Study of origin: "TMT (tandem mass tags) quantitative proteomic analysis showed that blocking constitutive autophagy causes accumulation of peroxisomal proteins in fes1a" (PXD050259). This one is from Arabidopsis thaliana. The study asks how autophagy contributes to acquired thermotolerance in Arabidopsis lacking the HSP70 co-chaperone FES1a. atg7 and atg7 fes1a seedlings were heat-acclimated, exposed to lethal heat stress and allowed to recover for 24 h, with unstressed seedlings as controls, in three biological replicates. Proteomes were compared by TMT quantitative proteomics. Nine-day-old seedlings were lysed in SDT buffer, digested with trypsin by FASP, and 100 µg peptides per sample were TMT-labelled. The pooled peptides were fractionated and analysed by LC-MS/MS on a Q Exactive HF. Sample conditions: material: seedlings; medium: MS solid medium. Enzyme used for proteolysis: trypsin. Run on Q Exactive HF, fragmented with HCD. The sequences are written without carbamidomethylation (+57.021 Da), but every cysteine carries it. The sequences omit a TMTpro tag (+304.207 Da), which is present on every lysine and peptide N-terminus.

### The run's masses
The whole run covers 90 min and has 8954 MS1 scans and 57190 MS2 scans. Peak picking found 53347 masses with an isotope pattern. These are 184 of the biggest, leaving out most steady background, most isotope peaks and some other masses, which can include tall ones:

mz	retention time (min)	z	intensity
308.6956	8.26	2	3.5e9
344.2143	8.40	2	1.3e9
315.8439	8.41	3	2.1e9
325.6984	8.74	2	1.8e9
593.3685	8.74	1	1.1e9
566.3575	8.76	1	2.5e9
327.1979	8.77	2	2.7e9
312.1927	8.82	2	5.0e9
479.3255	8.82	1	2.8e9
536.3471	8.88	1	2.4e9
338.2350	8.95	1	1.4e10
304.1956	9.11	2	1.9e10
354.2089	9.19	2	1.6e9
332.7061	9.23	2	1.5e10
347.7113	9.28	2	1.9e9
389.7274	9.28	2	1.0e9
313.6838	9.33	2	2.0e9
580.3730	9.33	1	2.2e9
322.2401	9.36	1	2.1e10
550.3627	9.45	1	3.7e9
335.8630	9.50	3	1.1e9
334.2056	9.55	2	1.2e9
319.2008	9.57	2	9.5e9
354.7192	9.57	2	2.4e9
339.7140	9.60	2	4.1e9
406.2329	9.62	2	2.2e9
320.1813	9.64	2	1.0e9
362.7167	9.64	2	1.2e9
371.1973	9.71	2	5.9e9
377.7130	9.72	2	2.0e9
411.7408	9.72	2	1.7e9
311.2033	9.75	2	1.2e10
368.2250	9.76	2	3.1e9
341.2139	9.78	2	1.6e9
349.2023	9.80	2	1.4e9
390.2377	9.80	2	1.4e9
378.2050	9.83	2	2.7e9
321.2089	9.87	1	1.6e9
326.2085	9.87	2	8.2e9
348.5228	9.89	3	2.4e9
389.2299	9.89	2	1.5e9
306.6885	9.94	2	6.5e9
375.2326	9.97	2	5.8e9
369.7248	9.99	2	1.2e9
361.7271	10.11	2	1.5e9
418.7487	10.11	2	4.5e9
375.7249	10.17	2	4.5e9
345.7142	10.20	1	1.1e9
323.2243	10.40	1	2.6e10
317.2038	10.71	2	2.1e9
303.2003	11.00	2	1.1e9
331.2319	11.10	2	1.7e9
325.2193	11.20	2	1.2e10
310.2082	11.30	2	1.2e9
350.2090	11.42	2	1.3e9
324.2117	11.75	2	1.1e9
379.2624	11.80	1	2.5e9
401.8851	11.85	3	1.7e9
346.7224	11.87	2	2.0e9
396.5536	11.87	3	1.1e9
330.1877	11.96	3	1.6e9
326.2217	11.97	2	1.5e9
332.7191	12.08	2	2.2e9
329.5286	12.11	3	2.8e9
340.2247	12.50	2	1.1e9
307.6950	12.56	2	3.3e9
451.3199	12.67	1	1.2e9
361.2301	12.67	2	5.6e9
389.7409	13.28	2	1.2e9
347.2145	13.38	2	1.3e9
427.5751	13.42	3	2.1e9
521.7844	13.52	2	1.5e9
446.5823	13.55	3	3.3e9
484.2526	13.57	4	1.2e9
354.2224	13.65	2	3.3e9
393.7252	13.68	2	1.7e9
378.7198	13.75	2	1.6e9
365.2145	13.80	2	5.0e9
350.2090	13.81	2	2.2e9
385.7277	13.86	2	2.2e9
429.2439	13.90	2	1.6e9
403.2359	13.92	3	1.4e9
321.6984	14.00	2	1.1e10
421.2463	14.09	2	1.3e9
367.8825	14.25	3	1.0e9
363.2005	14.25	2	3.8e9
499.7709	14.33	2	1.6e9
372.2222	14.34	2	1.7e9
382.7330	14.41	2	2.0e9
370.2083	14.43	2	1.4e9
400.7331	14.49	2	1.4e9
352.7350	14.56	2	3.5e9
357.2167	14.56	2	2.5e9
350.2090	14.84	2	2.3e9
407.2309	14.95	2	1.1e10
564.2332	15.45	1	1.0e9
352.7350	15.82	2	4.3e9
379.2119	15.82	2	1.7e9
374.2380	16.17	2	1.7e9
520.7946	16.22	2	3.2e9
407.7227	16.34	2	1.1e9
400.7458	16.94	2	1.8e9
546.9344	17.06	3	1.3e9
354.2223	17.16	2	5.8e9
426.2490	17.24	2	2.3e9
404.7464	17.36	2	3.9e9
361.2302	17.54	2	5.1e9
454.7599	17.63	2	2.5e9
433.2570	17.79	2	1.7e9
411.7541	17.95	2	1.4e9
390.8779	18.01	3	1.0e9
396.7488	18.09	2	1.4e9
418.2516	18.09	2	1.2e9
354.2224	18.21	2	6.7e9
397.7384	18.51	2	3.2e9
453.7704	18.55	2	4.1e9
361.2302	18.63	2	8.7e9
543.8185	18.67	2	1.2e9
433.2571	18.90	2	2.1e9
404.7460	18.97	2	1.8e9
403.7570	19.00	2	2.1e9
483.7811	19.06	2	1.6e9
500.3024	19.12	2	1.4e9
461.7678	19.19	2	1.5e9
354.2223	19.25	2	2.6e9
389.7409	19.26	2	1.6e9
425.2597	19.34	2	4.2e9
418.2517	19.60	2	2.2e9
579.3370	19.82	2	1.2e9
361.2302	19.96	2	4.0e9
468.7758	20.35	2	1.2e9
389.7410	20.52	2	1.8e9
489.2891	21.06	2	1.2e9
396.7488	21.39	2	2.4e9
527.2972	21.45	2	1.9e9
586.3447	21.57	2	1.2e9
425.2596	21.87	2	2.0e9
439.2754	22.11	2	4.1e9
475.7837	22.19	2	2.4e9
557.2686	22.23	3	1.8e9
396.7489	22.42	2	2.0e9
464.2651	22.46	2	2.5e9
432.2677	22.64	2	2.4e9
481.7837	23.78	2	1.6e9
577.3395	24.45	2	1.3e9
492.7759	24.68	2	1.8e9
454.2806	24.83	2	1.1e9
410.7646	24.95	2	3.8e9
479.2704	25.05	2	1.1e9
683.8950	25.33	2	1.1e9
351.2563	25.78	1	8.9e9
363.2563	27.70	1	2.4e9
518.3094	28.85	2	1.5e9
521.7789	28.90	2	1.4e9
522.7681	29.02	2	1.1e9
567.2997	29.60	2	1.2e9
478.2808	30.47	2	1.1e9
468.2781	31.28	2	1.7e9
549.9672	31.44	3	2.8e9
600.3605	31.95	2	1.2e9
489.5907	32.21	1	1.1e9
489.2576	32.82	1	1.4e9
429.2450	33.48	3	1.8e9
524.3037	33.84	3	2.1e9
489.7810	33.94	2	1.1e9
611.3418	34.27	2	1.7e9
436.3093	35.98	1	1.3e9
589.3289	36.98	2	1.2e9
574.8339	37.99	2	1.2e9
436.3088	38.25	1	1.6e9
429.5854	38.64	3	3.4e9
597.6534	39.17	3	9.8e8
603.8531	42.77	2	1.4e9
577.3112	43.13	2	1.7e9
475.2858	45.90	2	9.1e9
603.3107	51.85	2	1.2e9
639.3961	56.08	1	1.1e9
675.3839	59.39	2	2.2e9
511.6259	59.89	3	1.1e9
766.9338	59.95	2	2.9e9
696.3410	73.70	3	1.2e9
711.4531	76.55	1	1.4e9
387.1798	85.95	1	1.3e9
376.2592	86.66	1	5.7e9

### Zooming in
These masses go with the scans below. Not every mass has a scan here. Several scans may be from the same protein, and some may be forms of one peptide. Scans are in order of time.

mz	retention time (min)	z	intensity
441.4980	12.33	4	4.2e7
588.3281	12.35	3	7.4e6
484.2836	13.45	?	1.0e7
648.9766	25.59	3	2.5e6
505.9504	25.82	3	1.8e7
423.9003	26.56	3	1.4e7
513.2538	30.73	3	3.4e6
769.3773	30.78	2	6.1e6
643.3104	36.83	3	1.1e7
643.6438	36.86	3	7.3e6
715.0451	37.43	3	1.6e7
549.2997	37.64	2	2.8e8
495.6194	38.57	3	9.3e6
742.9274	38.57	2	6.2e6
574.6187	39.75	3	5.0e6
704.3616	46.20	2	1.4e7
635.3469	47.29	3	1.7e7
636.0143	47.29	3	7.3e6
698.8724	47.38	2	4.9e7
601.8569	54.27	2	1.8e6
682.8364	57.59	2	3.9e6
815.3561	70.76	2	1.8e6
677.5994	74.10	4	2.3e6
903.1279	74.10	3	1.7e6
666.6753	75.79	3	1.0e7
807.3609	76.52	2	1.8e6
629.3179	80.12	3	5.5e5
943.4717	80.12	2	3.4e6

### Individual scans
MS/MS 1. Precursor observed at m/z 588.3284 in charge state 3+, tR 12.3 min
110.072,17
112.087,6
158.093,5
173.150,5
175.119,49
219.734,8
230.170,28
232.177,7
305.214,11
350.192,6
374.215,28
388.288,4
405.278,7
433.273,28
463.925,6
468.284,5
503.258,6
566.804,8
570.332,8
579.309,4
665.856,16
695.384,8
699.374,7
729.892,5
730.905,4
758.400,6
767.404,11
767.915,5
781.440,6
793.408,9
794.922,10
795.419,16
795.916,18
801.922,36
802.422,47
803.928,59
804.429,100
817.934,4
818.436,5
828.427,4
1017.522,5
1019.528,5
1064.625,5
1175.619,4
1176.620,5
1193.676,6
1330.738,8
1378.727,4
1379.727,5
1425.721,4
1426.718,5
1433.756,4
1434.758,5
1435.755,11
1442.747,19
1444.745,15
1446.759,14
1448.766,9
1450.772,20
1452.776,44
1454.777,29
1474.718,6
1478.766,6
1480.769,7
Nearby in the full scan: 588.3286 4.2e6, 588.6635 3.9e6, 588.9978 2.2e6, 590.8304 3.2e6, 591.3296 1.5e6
Best hit: QHEEKEAQR
ID confidence: 0.99
Not ruled out: none close
Protein: Sucrose-phosphate synthase 1 (SPS1, Q94BT0)
Interpreted peaks:
- imm H, 110.072
- imm R-NH3, 112.087
- y1-NH3, 158.093
- y1, 175.119
- intact tag, 305.214
- b3^2, 350.192
- y3, 374.215
- a1, 405.278
- b1, 433.273
- y5^2, 468.284
- y4, 503.258
- b2, 570.332
- y8^2, 665.856
- b6^2, 695.384
- b3, 699.374
- b7^2, 730.905
- y7-NH3, 1176.620

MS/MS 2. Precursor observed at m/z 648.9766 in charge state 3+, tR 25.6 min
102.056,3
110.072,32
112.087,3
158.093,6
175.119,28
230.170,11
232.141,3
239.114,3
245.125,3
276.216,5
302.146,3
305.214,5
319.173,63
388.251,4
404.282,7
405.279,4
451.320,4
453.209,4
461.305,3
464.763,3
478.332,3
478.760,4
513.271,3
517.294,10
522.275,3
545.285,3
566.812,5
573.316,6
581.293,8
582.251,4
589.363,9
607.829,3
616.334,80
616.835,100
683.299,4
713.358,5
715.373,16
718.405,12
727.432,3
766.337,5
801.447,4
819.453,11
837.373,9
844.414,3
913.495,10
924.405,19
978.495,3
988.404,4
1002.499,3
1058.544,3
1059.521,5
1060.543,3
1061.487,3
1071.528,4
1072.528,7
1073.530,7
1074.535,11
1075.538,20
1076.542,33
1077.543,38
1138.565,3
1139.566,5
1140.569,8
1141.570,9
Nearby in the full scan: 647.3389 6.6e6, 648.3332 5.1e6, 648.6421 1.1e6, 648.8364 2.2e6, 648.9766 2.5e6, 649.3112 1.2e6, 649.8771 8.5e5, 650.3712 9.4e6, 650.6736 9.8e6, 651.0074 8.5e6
Best hit: VGQETHSAM[Oxidation]TEYDR as its M+1 isotope
ID confidence: 0.99
Not ruled out: none close
Protein: Large ribosomal subunit protein uL3y (ARP2, P22738)
Interpreted peaks:
- imm E, 102.056
- imm H, 110.072
- imm R-NH3, 112.087
- y1-NH3, 158.093
- y1, 175.119
- intact tag, 305.214
- b1, 404.282
- y3, 453.209
- b2, 461.305
- b6^2, 478.760
- b7-H2O^2, 513.271
- b7^2, 522.275
- y4, 582.251
- b3, 589.363
- y5, 683.299
- b4, 718.405
- y6-CH4SO, 766.337
- b5-H2O, 801.447
- b5, 819.453
- y7-CH4SO, 837.373
- y8-CH4SO, 924.405
- y8, 988.404

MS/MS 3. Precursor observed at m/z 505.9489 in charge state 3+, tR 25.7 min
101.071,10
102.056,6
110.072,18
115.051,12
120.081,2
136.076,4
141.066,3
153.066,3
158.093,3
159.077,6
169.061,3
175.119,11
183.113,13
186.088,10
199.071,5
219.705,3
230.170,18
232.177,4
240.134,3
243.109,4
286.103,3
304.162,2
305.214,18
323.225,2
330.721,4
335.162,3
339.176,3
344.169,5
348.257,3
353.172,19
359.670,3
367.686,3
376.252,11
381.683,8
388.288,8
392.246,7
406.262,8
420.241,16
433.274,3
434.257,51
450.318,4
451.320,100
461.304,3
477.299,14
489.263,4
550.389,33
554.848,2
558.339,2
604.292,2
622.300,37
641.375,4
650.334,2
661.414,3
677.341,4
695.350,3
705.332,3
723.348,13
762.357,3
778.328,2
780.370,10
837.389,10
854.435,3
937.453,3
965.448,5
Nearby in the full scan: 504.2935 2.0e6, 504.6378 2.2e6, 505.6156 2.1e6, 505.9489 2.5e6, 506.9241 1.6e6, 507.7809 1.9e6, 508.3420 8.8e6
Best hit: DSDTGGQVK as its M+1 isotope
ID confidence: 0.99
Not ruled out: none close
Protein: Sucrose-phosphate synthase 1 (SPS1, Q94BT0) (or a close relative)
Interpreted peaks:
- imm Q, 101.071
- internal GG, 115.051
- internal TG-H2O, 141.066
- internal GQ-CO, 158.093
- internal TG, 159.077
- internal GQ, 186.088
- internal GGQ, 243.109
- intact tag, 305.214
- a1, 392.246
- b1, 420.241
- y1, 451.320
- b2-H2O, 489.263
- y2, 550.389
- b3-H2O, 604.292
- b3, 622.300
- y3-NH3, 661.414
- a4, 695.350
- b4-H2O, 705.332
- b4, 723.348
- b5-H2O, 762.357
- b5, 780.370
- b6, 837.389
- a7, 937.453
- b7, 965.448

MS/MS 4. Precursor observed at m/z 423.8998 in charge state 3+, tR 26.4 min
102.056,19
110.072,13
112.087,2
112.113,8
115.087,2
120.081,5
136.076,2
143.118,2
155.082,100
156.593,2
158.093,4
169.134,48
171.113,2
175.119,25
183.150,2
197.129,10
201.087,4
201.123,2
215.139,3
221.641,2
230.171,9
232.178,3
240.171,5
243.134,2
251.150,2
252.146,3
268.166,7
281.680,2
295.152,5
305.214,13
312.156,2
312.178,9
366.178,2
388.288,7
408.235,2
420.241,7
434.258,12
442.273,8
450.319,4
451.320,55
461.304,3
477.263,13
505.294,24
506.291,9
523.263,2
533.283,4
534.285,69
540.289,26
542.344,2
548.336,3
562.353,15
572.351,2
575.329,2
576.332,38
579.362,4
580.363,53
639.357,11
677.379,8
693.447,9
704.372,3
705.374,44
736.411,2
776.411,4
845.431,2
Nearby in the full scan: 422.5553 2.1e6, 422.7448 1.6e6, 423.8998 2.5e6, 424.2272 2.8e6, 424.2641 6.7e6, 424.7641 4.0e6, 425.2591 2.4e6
Best hit: N[Deamidated]GGPVDIHR
ID confidence: 0.99
Not ruled out: none close
Protein: Sucrose-phosphate synthase 1 (SPS1, Q94BT0) (or a close relative)
Interpreted peaks:
- imm H, 110.072
- imm R-NH3, 112.087
- y2^2, 156.593
- y1-NH3, 158.093
- y1, 175.119
- y2-NH3, 295.152
- intact tag, 305.214
- internal PVD, 312.156
- y2, 312.178
- internal DIH, 366.178
- y3-NH3, 408.235
- b1, 420.241
- b2, 477.263
- a3, 506.291
- y4-NH3, 523.263
- b3, 534.285
- y4, 540.289
- y5, 639.357
- y6, 736.411
- y7-NH3, 776.411
- b6, 845.431

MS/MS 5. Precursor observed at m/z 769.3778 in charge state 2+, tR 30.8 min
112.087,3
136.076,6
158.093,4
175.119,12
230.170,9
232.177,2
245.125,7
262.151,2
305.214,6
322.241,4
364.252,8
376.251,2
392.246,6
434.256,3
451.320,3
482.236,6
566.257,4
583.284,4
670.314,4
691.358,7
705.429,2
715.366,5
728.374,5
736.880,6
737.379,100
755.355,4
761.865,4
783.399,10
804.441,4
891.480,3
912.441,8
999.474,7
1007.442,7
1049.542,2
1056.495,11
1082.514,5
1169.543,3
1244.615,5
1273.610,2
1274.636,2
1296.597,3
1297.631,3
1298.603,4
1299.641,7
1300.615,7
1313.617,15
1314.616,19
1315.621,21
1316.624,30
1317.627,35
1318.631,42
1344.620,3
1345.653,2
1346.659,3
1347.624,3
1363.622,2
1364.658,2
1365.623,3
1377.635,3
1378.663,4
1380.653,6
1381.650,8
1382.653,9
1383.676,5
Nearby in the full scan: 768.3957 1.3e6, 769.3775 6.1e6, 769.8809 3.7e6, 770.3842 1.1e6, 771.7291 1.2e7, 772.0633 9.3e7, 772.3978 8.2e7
Best hit: SM[Oxidation]SELSTGYSR
ID confidence: 0.99
Not ruled out: none close
Protein: Alkaline/neutral invertase CINV1 (CINV1, Q9LQF2)
Interpreted peaks:
- imm R-NH3, 112.087
- imm Y, 136.076
- y1-NH3, 158.093
- y1, 175.119
- y2-NH3, 245.125
- y2, 262.151
- intact tag, 305.214
- a1, 364.252
- b1, 392.246
- y4, 482.236
- y5-NH3, 566.257
- y5, 583.284
- y6, 670.314
- b4-CH4SO, 691.358
- prec-CH4SO^2, 737.379
- b4, 755.355
- y7, 783.399
- b5-CH4SO, 804.441
- y8, 912.441
- y9, 999.474
- b8-CH4SO, 1049.542
- y10-CH4SO, 1082.514
- b10-CH4SO, 1299.641

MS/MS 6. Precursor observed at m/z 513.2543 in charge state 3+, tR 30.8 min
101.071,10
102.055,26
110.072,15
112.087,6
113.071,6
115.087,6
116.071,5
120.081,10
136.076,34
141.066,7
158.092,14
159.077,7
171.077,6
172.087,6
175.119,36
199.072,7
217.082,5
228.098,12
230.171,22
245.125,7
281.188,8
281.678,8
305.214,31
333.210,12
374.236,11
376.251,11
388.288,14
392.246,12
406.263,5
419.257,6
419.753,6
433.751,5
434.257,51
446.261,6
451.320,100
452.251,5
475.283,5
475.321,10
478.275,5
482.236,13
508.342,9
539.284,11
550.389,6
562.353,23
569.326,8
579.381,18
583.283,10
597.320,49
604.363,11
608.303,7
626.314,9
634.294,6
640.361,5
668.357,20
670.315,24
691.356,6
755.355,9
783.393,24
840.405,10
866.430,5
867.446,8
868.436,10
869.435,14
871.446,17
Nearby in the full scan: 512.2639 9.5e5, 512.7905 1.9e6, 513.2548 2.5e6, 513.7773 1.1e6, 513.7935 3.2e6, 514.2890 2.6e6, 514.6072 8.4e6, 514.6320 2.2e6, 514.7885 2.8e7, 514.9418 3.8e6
Same neutral mass as scan 5, in a different charge state and at about the same time. Shared peaks include scan 5's b1, b4, y1, y4, y5, y6 and y7.
Best hit: SM[Oxidation]SELSTGYSR
ID confidence: 0.99
Not ruled out: none close
Protein: Alkaline/neutral invertase CINV1 (CINV1, Q9LQF2)
Interpreted peaks:
- imm E, 102.055
- imm R-NH3, 112.087
- imm Y, 136.076
- y1-NH3, 158.092
- y1, 175.119
- y2-NH3, 245.125
- intact tag, 305.214
- b1, 392.246
- b2-CH4SO, 475.283
- y4, 482.236
- b2, 539.284
- y5, 583.283
- b3-H2O, 608.303
- b3, 626.314
- y6, 670.315
- b4-CH4SO, 691.356
- b4, 755.355
- y7, 783.393
- b5, 868.436

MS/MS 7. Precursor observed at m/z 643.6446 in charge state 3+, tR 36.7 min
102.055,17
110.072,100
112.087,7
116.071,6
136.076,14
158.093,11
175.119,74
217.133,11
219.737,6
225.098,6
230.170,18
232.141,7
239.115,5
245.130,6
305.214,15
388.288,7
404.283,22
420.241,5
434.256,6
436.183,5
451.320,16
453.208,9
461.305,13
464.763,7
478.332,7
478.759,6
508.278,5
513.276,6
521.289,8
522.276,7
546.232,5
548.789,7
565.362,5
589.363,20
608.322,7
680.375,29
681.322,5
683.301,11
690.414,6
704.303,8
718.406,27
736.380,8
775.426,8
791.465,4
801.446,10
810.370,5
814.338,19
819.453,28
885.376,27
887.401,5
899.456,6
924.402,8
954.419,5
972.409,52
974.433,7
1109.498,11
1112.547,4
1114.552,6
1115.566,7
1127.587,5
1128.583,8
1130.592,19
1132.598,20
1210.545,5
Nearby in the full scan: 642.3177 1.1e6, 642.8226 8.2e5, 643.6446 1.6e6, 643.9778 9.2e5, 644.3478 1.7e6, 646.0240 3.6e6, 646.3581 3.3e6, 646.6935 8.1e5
Best hit: VGQETHSAMTEYDR as its M+1 isotope
ID confidence: 0.99
Not ruled out: none close
Protein: Large ribosomal subunit protein uL3y (ARP2, P22738)
Interpreted peaks:
- imm E, 102.055
- imm H, 110.072
- imm R-NH3, 112.087
- imm Y, 136.076
- y1-NH3, 158.093
- y1, 175.119
- internal HS, 225.098
- internal TH, 239.115
- intact tag, 305.214
- b1, 404.283
- y3-NH3, 436.183
- y3, 453.208
- b2, 461.305
- b6^2, 478.759
- b7^2, 522.276
- y9-H2O^2, 546.232
- b8-H2O^2, 548.789
- b3, 589.363
- y5, 683.301
- a4, 690.414
- b4, 718.406
- b5-H2O, 801.446
- y6, 814.338
- b5, 819.453
- y7, 885.376
- y8, 972.409

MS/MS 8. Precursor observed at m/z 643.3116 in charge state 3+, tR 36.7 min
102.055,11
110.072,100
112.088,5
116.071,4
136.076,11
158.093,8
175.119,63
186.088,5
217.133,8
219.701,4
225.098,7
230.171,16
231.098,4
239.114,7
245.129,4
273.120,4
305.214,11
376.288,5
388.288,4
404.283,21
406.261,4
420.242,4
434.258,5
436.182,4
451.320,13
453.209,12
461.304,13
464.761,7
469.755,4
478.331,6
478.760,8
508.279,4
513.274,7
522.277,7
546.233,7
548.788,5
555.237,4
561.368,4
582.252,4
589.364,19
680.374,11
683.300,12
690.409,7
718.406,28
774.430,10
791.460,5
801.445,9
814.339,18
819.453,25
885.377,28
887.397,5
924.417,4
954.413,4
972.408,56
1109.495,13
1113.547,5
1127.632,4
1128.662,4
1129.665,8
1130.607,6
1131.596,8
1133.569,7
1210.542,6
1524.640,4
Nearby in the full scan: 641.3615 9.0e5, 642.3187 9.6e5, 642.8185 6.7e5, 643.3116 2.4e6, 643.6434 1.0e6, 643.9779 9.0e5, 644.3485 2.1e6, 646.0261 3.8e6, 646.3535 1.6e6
Best hit: VGQETHSAMTEYDR
ID confidence: 0.99
Not ruled out: none close
Protein: Large ribosomal subunit protein uL3y (ARP2, P22738)
Interpreted peaks:
- imm E, 102.055
- imm H, 110.072
- imm R-NH3, 112.088
- imm Y, 136.076
- y1-NH3, 158.093
- y1, 175.119
- internal GQ, 186.088
- internal HS, 225.098
- internal ET, 231.098
- internal TH, 239.114
- y2-NH3, 273.120
- intact tag, 305.214
- a1, 376.288
- b1, 404.283
- y3-NH3, 436.182
- y3, 453.209
- b2, 461.304
- b6-H2O^2, 469.755
- b6^2, 478.760
- b7-H2O^2, 513.274
- b7^2, 522.277
- y9-H2O^2, 546.233
- b8-H2O^2, 548.788
- y9^2, 555.237
- a3, 561.368
- y4, 582.252
- b3, 589.364
- y5, 683.300
- a4, 690.409
- b4, 718.406
- a5, 791.460
- b5-H2O, 801.445
- y6, 814.339
- b5, 819.453
- y7, 885.377
- y8, 972.408
- y13, 1524.640

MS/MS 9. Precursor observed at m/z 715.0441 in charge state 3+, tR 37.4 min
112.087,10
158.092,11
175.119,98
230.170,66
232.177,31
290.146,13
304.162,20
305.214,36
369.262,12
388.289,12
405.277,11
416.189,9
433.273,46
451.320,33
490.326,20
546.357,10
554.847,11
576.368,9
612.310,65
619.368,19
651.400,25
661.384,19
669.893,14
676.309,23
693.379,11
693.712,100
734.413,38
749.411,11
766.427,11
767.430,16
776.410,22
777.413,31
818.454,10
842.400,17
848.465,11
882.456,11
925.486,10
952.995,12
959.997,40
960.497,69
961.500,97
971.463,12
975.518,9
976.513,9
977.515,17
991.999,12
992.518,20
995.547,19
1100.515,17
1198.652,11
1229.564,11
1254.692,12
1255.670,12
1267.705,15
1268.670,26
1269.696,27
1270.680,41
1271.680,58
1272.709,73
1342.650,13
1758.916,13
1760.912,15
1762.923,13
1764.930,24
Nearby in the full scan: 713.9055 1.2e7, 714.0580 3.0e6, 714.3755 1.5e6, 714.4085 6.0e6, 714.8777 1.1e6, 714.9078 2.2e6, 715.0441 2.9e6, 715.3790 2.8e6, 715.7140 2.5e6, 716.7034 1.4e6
Best hit: KLEEETEPAAM[Oxidation]DR
ID confidence: 0.99
Not ruled out: none close
Protein: Multiprotein-bridging factor 1c (MBF1C, Q9LV58)
Interpreted peaks:
- imm R-NH3, 112.087
- y1-NH3, 158.092
- y1, 175.119
- y2, 290.146
- intact tag, 305.214
- b1^2, 369.262
- b3^2, 490.326
- b4^2, 554.847
- y6-CH4SO, 612.310
- b5^2, 619.368
- b6-NH3^2, 661.384
- b6^2, 669.893
- y6, 676.309
- prec-CH4SO^3, 693.712
- b7^2, 734.413
- b9^2, 818.454
- y8-CH4SO, 842.400

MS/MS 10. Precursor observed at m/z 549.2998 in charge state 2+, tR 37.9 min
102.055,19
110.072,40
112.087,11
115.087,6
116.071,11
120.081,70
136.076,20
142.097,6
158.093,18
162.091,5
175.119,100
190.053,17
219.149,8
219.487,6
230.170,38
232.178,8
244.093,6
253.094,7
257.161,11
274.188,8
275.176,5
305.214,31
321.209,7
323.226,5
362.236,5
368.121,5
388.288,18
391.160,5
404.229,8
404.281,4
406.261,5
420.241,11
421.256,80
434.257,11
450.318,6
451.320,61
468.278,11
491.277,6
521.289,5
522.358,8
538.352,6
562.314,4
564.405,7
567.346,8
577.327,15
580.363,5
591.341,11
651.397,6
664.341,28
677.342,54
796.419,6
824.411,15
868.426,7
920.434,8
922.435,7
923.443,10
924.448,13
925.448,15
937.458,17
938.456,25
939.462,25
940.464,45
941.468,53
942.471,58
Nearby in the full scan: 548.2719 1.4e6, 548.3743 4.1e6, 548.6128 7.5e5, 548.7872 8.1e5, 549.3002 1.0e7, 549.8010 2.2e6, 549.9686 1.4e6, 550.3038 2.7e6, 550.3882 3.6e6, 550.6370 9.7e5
Best hit: EGADFVR
ID confidence: 0.99
Not ruled out: none close
Protein: UDP-arabinopyranose mutase 2 (RGP2, Q9LFW1) (or a close relative)
Interpreted peaks:
- imm E, 102.055
- imm R-NH3, 112.087
- imm F, 120.081
- y1-NH3, 158.093
- y1, 175.119
- internal GAD, 244.093
- y2-NH3, 257.161
- y2, 274.188
- intact tag, 305.214
- internal GADF, 391.160
- y3-NH3, 404.229
- a1, 406.261
- y3, 421.256
- b1, 434.257
- b2, 491.277
- b3, 562.314
- y6, 664.341
- b4, 677.342
- a5, 796.419
- b5, 824.411

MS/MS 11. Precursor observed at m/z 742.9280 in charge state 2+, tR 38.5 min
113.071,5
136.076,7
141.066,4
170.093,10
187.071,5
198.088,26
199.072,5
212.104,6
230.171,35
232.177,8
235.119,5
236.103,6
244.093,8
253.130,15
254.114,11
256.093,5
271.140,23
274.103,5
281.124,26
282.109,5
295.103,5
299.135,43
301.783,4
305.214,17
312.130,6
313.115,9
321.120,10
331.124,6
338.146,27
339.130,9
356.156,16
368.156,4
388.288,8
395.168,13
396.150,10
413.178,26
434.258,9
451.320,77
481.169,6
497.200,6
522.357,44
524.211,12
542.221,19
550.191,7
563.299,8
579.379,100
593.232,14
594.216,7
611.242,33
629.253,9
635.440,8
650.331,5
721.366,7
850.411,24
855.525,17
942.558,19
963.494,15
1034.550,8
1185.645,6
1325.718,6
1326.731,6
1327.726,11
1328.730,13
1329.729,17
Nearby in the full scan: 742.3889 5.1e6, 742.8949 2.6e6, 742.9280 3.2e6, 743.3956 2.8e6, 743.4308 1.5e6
Best hit: EESAEIAK
ID confidence: 0.99
Not ruled out: none close
Protein: Outer envelope protein 64, chloroplastic (OEP64, Q9LVH5)
Interpreted peaks:
- intact tag, 305.214
- b1, 434.258
- y1, 451.320
- y2, 522.357
- b2, 563.299
- y3, 635.440
- b3, 650.331
- b4, 721.366
- b5, 850.411
- b6, 963.494

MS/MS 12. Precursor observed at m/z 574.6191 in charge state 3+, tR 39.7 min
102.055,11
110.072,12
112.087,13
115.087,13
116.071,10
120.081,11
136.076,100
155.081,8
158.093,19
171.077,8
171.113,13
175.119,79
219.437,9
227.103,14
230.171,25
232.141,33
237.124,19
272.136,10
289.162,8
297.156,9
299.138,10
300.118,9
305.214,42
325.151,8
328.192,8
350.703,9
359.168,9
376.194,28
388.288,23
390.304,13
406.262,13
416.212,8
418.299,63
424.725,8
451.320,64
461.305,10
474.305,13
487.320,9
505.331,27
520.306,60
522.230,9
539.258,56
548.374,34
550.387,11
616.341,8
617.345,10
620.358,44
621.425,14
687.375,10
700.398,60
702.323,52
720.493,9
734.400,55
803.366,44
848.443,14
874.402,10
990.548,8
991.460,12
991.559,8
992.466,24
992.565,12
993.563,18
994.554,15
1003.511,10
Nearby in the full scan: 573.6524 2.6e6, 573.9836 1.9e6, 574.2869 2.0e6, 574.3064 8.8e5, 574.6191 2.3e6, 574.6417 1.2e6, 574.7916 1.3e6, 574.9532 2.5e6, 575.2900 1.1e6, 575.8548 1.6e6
Best hit: LSDNNATYYSNR
ID confidence: 0.99
Not ruled out: none close
Protein: Outer envelope protein 64, chloroplastic (OEP64, Q9LVH5)
Interpreted peaks:
- imm R-NH3, 112.087
- imm Y, 136.076
- y1-NH3, 158.093
- y1, 175.119
- y2-NH3, 272.136
- y2, 289.162
- intact tag, 305.214
- y3-NH3, 359.168
- y3, 376.194
- a1, 390.304
- b1, 418.299
- b2-H2O, 487.320
- b2, 505.331
- y4-NH3, 522.230
- y4, 539.258
- b3, 620.358
- y5, 702.323
- b4, 734.400
- y6, 803.366
- b5, 848.443
- y7, 874.402
- b7-NH3, 1003.511

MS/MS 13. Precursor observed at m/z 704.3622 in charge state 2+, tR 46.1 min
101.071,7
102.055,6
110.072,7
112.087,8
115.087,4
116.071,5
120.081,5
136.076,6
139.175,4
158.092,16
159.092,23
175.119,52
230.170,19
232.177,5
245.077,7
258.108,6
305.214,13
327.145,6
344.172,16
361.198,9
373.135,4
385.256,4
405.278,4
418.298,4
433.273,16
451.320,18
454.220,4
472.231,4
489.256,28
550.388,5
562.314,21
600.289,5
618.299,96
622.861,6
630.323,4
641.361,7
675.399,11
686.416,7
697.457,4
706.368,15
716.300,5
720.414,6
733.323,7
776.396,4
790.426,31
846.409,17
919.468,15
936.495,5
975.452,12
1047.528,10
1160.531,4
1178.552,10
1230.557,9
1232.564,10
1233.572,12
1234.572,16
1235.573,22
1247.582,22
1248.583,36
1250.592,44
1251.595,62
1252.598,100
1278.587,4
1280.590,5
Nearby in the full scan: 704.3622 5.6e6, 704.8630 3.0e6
Best hit: QEIDEQWR
ID confidence: 0.99
Not ruled out: none close
Protein: Sucrose-phosphate synthase 1 (SPS1, Q94BT0)
Interpreted peaks:
- imm Q, 101.071
- imm E, 102.055
- imm R-NH3, 112.087
- y1-NH3, 158.092
- imm W, 159.092
- y1, 175.119
- internal DE, 245.077
- internal EQ, 258.108
- intact tag, 305.214
- y2-NH3, 344.172
- y2, 361.198
- internal DEQ, 373.135
- a1, 405.278
- b1, 433.273
- y3-NH3, 472.231
- y3, 489.256
- b2, 562.314
- y4-H2O, 600.289
- y4, 618.299
- b3, 675.399
- y5-NH3, 716.300
- y5, 733.323
- b4, 790.426
- y6, 846.409
- b5, 919.468
- y7, 975.452
- b6, 1047.528

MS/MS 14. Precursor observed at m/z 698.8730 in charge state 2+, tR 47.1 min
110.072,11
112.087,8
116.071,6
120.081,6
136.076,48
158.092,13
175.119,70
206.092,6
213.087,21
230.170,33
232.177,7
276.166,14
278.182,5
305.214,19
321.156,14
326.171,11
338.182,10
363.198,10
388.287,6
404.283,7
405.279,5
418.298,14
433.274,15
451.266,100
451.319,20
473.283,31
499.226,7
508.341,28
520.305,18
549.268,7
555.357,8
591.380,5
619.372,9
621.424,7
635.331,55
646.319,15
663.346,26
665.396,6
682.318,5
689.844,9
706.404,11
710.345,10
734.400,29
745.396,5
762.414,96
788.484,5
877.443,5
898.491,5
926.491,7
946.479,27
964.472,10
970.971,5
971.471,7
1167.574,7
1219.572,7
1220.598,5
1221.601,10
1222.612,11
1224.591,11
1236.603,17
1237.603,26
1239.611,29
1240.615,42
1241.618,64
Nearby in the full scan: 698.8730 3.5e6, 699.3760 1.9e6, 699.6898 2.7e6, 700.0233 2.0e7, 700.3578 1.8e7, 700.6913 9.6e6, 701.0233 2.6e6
Best hit: QSDVPDIYR
ID confidence: 0.99
Not ruled out: none close
Protein: Sucrose-phosphate synthase 1 (SPS1, Q94BT0) (or a close relative)
Interpreted peaks:
- imm R-NH3, 112.087
- imm Y, 136.076
- y1-NH3, 158.092
- y1, 175.119
- internal PD, 213.087
- intact tag, 305.214
- y2-NH3, 321.156
- internal PDI, 326.171
- y2, 338.182
- a1, 405.279
- b1, 433.274
- y3, 451.266
- b2, 520.305
- y4-NH3, 549.268
- b3, 635.331
- y5-NH3, 646.319
- y5, 663.346
- b4, 734.400
- y6, 762.414
- y7, 877.443
- b6, 946.479
- y8, 964.472
Likely co-fragmented peptide: SQVSGYM[Oxidation]GDDDLGK, charge 3, m/z 699.35; its peaks: y1 451.319, y2 508.341, b3 619.372, y3 621.424, b4 706.404, b6 926.491

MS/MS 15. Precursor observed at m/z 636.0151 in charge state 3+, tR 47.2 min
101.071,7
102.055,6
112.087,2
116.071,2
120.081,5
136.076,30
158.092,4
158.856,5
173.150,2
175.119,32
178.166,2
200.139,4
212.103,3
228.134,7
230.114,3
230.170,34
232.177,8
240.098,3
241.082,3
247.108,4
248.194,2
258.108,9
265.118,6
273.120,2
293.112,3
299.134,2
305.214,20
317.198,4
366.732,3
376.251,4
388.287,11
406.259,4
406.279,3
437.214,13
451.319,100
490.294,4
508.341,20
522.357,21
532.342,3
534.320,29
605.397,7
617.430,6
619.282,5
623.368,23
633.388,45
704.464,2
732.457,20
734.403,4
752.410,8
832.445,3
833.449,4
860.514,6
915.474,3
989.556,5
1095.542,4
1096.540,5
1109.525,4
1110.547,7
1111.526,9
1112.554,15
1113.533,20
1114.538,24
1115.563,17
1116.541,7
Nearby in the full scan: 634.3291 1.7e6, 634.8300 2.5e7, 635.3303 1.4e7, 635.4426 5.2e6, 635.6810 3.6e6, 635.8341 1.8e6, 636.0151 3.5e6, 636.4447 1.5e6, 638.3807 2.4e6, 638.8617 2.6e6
Best hit: TQVVQEYEN[Deamidated]GK as its M+2 isotope
ID confidence: 0.90
Not ruled out: none close
Protein: Multiprotein-bridging factor 1c (MBF1C, Q9LV58)
Interpreted peaks:
- imm Q, 101.071
- imm E, 102.055
- imm Y, 136.076
- internal QV-CO, 200.139
- internal QV, 228.134
- internal QE-CO, 230.114
- internal QE-H2O, 240.098
- internal QE, 258.108
- internal EY-CO, 265.118
- internal EY, 293.112
- intact tag, 305.214
- b1, 406.259
- y1, 451.319
- y2, 508.341
- b2, 534.320
- a3, 605.397
- y3, 623.368
- b3, 633.388
- a4, 704.464
- b4, 732.457
- y4-H2O, 734.403
- y4, 752.410
- b5, 860.514
- y5, 915.474
- b6, 989.556

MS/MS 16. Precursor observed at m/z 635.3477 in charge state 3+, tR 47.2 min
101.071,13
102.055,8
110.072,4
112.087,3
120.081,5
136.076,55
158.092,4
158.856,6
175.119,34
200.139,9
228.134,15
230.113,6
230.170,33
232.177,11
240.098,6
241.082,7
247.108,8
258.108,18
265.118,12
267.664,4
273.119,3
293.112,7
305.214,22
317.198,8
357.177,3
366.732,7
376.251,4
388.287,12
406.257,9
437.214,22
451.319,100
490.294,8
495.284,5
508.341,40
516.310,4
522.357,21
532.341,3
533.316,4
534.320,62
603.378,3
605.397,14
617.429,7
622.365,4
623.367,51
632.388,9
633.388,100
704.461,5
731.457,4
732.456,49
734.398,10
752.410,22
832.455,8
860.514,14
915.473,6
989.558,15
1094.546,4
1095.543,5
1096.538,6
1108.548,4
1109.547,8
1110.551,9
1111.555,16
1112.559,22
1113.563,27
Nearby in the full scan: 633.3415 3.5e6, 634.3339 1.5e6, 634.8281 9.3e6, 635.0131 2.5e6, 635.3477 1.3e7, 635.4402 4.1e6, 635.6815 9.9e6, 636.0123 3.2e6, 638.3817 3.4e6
Best hit: TQVVQEYEN[Deamidated]GK
ID confidence: 0.99
Not ruled out: none close
Protein: Multiprotein-bridging factor 1c (MBF1C, Q9LV58)
Interpreted peaks:
- imm Q, 101.071
- imm E, 102.055
- imm Y, 136.076
- internal QV-CO, 200.139
- internal QV, 228.134
- internal QE-CO, 230.113
- internal QE-H2O, 240.098
- internal QE, 258.108
- internal EY-CO, 265.118
- internal EY, 293.112
- intact tag, 305.214
- internal VQE, 357.177
- b1, 406.257
- y1, 451.319
- y2, 508.341
- b2-H2O, 516.310
- b2, 534.320
- a3, 605.397
- y3, 623.367
- b3, 633.388
- a4, 704.461
- b4, 732.456
- y4-H2O, 734.398
- y4, 752.410
- b5, 860.514
- y5, 915.473
- b6, 989.558

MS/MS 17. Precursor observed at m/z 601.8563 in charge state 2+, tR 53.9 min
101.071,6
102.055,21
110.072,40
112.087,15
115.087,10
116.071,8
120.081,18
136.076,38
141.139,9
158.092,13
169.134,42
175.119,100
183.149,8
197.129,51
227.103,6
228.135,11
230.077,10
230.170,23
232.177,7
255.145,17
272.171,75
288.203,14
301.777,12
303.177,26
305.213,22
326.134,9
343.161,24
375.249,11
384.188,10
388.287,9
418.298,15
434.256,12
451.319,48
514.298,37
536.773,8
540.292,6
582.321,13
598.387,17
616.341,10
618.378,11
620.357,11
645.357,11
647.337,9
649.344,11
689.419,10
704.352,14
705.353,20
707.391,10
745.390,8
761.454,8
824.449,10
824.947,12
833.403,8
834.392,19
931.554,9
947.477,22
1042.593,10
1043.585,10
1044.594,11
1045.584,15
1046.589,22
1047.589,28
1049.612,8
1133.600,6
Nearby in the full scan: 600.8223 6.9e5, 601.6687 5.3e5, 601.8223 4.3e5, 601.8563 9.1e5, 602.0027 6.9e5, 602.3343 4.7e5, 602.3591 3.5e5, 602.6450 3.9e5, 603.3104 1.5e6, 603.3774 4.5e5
Best hit: EIAALEPR
ID confidence: 0.98
Not ruled out: none close
Protein: Putative MO25-like protein At5g47540 (At5g47540, Q9FGK3)
Interpreted peaks:
- imm E, 102.055
- imm R-NH3, 112.087
- y1-NH3, 158.092
- y1, 175.119
- y2-NH3, 255.145
- y2, 272.171
- intact tag, 305.213
- y3-NH3, 384.188
- b1, 434.256
- y4, 514.298
- b3, 618.378
- b4, 689.419

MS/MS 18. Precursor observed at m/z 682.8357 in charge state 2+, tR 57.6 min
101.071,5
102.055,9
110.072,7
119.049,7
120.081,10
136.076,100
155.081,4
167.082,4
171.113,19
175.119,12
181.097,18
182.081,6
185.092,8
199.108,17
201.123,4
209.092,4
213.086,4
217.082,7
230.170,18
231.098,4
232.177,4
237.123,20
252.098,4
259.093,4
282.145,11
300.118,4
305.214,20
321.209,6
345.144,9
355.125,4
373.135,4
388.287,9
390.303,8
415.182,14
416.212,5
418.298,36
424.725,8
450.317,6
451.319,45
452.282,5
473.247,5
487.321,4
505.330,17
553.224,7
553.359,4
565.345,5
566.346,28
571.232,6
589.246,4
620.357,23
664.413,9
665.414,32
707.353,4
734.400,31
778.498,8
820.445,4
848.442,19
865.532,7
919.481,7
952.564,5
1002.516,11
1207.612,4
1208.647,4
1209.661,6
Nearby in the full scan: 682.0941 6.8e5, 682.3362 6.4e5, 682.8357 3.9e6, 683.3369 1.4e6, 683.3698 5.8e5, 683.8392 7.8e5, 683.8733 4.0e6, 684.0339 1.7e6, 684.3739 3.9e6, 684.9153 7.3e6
Relative to scan 12, the neutral mass is about 357.18 Da lighter. The peaks in common include scan 12's b1, b2, b3, b4 and b5. Shifted by that mass: scan 12's y4 to 182.081 (y1 here), y5 to 345.144 (y2 here).
Best hit: LSDNNATYY
ID confidence: 0.99
Not ruled out: none close
Protein: Outer envelope protein 64, chloroplastic (OEP64, Q9LVH5)
Interpreted peaks:
- imm Y, 136.076
- y1, 182.081
- intact tag, 305.214
- y2, 345.144
- a1, 390.303
- b1, 418.298
- b2-H2O, 487.321
- b2, 505.330
- b3, 620.357
- b4, 734.400
- a5, 820.445
- b5, 848.442
- b6, 919.481
- b7-H2O, 1002.516

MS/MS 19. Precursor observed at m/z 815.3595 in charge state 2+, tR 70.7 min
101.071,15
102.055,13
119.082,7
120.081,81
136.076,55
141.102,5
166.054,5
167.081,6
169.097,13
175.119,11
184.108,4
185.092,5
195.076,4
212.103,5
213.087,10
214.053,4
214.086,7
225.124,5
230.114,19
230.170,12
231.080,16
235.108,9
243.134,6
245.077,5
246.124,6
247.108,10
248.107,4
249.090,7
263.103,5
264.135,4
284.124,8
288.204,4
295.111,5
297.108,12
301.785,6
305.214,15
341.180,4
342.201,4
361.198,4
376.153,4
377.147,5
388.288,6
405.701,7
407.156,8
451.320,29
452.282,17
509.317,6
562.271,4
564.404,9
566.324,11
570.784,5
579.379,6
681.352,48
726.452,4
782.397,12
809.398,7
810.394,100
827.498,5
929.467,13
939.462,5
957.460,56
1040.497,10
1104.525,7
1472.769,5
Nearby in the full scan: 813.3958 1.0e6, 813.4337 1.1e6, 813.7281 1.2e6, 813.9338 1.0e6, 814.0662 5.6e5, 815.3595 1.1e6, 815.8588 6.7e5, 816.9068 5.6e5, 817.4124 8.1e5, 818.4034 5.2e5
Best hit: FNDEFM[Oxidation]TQYD
ID confidence: 0.98
Not ruled out: none close
Protein: Glutamate--glyoxylate aminotransferase 1 (GGAT1, Q9LR30)
Interpreted peaks:
- imm Q, 101.071
- imm E, 102.055
- imm F, 120.081
- imm Y, 136.076
- internal TQ-H2O, 212.103
- internal TQ, 230.114
- internal M[Oxidation]T-H2O, 231.080
- internal DE, 245.077
- internal M[Oxidation]T, 249.090
- internal FM[Oxidation], 295.111
- y2, 297.108
- intact tag, 305.214
- internal M[Oxidation]TQ, 377.147
- y3-H2O, 407.156
- b1, 452.282
- b2, 566.324
- b3, 681.352
- a4, 782.397
- b4, 810.394
- a5, 929.467
- b5, 957.460
- b6-CH4SO, 1040.497

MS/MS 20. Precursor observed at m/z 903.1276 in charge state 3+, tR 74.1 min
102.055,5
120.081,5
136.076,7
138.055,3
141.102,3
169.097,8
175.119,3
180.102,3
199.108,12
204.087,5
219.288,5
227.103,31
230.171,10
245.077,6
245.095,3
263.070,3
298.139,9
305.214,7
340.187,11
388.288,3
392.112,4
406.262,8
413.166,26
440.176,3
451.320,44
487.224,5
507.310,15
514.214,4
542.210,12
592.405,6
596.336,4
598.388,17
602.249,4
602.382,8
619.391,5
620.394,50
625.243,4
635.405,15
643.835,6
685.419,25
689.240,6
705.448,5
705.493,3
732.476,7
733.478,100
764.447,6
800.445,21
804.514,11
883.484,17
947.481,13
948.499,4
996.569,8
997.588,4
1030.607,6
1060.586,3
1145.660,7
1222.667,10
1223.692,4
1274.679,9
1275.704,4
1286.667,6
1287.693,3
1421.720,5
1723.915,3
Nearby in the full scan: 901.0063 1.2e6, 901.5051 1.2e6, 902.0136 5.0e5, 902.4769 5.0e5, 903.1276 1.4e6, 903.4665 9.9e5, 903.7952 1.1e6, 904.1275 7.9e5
Best hit: TTILPAEDEM[Oxidation]PEIM[Oxidation]DSFK
ID confidence: 0.99
Not ruled out: none close
Protein: Glutamate--glyoxylate aminotransferase 1 (GGAT1, Q9LR30)
Interpreted peaks:
- imm E, 102.055
- imm F, 120.081
- internal PA-CO, 141.102
- internal PA, 169.097
- internal PE-CO, 199.108
- internal PE, 227.103
- internal ED, 245.077
- internal M[Oxidation]P, 245.095
- internal M[Oxidation]D, 263.070
- internal PAE, 298.139
- intact tag, 305.214
- internal PEI, 340.187
- internal DEM[Oxidation], 392.112
- b1, 406.262
- internal PAED, 413.166
- y1, 451.320
- internal M[Oxidation]PEI, 487.224
- b2, 507.310
- internal PAEDE, 542.210
- y2, 598.388
- internal PEIM[Oxidation]D, 602.249
- b3-H2O, 602.382
- b3, 620.394
- y8^2, 643.835
- y3, 685.419
- internal PAEDEM[Oxidation], 689.240
- b4, 733.478
- y4, 800.445
- y5-CH4SO, 883.484
- y5, 947.481
- y6-CH4SO, 996.569
- b7, 1030.607
- y8-CH4SO, 1222.667
- b9, 1274.679
- y8, 1286.667
- b10, 1421.720

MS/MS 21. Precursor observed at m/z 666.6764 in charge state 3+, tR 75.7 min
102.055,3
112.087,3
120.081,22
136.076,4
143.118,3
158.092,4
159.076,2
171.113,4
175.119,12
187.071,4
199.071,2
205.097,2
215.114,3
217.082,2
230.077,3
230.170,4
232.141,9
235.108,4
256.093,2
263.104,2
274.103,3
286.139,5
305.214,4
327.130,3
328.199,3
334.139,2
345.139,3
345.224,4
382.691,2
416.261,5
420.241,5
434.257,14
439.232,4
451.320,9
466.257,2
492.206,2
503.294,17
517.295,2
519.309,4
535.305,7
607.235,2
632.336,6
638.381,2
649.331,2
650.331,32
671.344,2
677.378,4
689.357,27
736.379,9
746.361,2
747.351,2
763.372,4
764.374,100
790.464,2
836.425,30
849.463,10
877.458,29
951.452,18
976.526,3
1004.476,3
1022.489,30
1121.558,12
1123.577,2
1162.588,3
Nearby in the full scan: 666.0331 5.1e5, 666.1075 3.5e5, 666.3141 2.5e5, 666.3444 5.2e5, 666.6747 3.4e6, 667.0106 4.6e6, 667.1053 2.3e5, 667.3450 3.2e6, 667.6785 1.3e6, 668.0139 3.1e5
Best hit: ETDNIVADFGESAIGR
ID confidence: 0.99
Not ruled out: none close
Protein: Alkaline/neutral invertase CINV1 (CINV1, Q9LQF2)
Interpreted peaks:
- imm E, 102.055
- imm R-NH3, 112.087
- imm F, 120.081
- internal VA-CO, 143.118
- y1-NH3, 158.092
- internal SA, 159.076
- internal VA, 171.113
- y1, 175.119
- internal AD, 187.071
- internal TD-H2O, 199.071
- internal FG, 205.097
- y2-NH3, 215.114
- internal TD, 217.082
- internal DN, 230.077
- y2, 232.141
- internal DF-CO, 235.108
- internal GES-H2O, 256.093
- internal DF, 263.104
- internal GES, 274.103
- internal VAD, 286.139
- intact tag, 305.214
- y3-NH3, 328.199
- internal ADF, 334.139
- internal GESA, 345.139
- y3, 345.224
- y4, 416.261
- b1, 434.257
- y5, 503.294
- b2-H2O, 517.295
- b2, 535.305
- y6, 632.336
- b3, 650.331
- y7-H2O, 671.344
- y7, 689.357
- a4, 736.379
- b4-H2O, 746.361
- b4-NH3, 747.351
- b4, 764.374
- y8, 836.425
- a5, 849.463
- b5, 877.458
- y9, 951.452
- b6, 976.526
- y10-H2O, 1004.476
- y10, 1022.489
- y11, 1121.558
- b8, 1162.588

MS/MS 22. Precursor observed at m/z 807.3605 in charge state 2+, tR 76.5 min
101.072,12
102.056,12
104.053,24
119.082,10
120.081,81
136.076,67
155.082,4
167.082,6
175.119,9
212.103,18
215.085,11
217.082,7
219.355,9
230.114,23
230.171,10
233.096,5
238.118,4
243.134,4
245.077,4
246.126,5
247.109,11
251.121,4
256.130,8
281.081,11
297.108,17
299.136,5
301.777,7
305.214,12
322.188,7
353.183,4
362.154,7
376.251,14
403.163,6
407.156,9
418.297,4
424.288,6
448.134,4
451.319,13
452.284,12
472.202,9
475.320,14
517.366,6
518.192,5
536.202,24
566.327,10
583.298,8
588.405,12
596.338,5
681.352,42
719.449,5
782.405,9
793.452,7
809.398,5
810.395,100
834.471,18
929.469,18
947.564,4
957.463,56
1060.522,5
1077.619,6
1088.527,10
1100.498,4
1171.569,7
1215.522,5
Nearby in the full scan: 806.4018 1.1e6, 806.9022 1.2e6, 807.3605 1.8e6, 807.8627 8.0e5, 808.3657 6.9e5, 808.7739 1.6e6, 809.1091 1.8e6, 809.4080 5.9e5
Against scan 19, this peptide measures about 16.00 Da lighter. Shared peaks include that scan's b1, b2, b3, b4, b5 and y2.
Best hit: FNDEFMTQYD
ID confidence: 0.98
Not ruled out: none close
Protein: Glutamate--glyoxylate aminotransferase 1 (GGAT1, Q9LR30)
Interpreted peaks:
- imm Q, 101.072
- imm E, 102.056
- imm M, 104.053
- imm F, 120.081
- imm Y, 136.076
- internal TQ-H2O, 212.103
- internal MT-H2O, 215.085
- internal DE-CO, 217.082
- internal TQ, 230.114
- internal MT, 233.096
- internal DE, 245.077
- y2, 297.108
- intact tag, 305.214
- y3-H2O, 407.156
- a1, 424.288
- b1, 452.284
- b2, 566.327
- b3, 681.352
- a4, 782.405
- b4, 810.395
- a5, 929.469
- b5, 957.463

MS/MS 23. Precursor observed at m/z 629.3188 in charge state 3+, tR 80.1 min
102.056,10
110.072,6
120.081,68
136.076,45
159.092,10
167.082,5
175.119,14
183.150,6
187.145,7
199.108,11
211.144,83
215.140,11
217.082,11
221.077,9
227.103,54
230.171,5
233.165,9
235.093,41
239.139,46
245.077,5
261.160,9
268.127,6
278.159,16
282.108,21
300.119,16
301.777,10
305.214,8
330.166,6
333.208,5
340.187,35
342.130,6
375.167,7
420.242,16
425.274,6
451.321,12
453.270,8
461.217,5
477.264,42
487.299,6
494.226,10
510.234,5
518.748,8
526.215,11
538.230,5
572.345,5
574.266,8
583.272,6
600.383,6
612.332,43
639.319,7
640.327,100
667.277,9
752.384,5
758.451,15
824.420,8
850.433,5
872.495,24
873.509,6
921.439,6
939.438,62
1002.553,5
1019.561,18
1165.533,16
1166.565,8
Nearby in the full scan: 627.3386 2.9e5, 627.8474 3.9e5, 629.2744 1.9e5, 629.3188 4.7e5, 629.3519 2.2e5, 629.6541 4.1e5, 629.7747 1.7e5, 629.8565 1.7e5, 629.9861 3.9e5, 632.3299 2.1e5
Best hit: DGYPSDPELIFLTD
ID confidence: 0.99
Not ruled out: none close
Protein: Glutamate--glyoxylate aminotransferase 1 (GGAT1, Q9LR30) (or a close relative)
Interpreted peaks:
- imm E, 102.056
- imm F, 120.081
- imm Y, 136.076
- internal LT-CO, 187.145
- internal PE-CO, 199.108
- internal LT, 215.140
- y2-H2O, 217.082
- internal PE, 227.103
- internal IF-CO, 233.165
- y2, 235.093
- internal IF, 261.160
- internal PSD-H2O, 282.108
- internal PSD, 300.119
- intact tag, 305.214
- y3-H2O, 330.166
- internal PEL, 340.187
- internal DPE, 342.130
- b1, 420.242
- internal PELI, 453.270
- b2, 477.264
- internal PSDPE, 526.215
- a3, 612.332
- b3, 640.327
- b5, 824.420
- b6, 939.438
- b8, 1165.533

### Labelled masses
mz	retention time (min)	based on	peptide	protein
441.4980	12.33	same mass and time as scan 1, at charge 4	QHEEKEAQR	SPS1
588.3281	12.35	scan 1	QHEEKEAQR	SPS1
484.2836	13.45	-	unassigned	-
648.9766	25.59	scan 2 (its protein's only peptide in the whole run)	VGQETHSAM[Oxidation]TEYDR as its M+1 isotope	ARP2 (rests on one peptide)
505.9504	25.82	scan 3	DSDTGGQVK as its M+1 isotope	SPS1 (or a close relative)
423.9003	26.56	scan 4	N[Deamidated]GGPVDIHR	SPS1 (or a close relative)
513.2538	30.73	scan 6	SM[Oxidation]SELSTGYSR	CINV1
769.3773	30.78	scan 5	SM[Oxidation]SELSTGYSR	CINV1
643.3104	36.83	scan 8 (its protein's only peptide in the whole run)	VGQETHSAMTEYDR	ARP2 (rests on one peptide)
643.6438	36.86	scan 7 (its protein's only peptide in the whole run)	VGQETHSAMTEYDR as its M+1 isotope	ARP2 (rests on one peptide)
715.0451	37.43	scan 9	KLEEETEPAAM[Oxidation]DR	MBF1C
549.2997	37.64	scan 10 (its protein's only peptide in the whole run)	EGADFVR	RGP2 (or a close relative) (rests on one peptide)
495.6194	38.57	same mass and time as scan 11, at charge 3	EESAEIAK	OEP64
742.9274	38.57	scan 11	EESAEIAK	OEP64
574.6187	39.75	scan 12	LSDNNATYYSNR	OEP64
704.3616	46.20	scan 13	QEIDEQWR	SPS1
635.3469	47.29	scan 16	TQVVQEYEN[Deamidated]GK	MBF1C
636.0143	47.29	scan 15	TQVVQEYEN[Deamidated]GK as its M+2 isotope	MBF1C
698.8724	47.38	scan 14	QSDVPDIYR	SPS1 (or a close relative)
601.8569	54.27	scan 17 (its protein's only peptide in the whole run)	EIAALEPR	At5g47540 (rests on one peptide)
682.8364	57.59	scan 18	LSDNNATYY	OEP64
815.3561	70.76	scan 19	FNDEFM[Oxidation]TQYD	GGAT1
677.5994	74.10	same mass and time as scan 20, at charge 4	TTILPAEDEM[Oxidation]PEIM[Oxidation]DSFK	GGAT1
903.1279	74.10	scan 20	TTILPAEDEM[Oxidation]PEIM[Oxidation]DSFK	GGAT1
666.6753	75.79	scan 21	ETDNIVADFGESAIGR	CINV1
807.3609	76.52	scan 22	FNDEFMTQYD	GGAT1
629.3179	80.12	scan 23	DGYPSDPELIFLTD	GGAT1 (or a close relative)
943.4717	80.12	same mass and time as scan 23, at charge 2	DGYPSDPELIFLTD	GGAT1 (or a close relative)

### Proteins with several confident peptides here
- Scans 1, 3, 4, 13 and 14: 5 peptides of Sucrose-phosphate synthase 1 (SPS1, Q94BT0). These scans cover residues 93-101, 189-197, 389-396, 555-563 and 600-608 of its 1043 residues. 3 of the peptides could also come from a close relative.
- Scans 5, 6 and 21: 2 peptides of Alkaline/neutral invertase CINV1 (CINV1, Q9LQF2). These scans cover residues 44-54 and 184-199 of its 551 residues.
- Scans 9, 15 and 16: 2 peptides of Multiprotein-bridging factor 1c (MBF1C, Q9LV58). These scans cover residues 70-82 and 113-123 of its 148 residues.
- Scans 11, 12 and 18: 3 peptides of Outer envelope protein 64, chloroplastic (OEP64, Q9LVH5). These scans cover residues 471-478 and 503-514 of its 589 residues.
- Scans 19, 20, 22 and 23: 3 peptides of Glutamate--glyoxylate aminotransferase 1 (GGAT1, Q9LR30). These scans cover residues 124-137, 445-462 and 464-473 of its 481 residues. 1 of the peptides could also come from a close relative.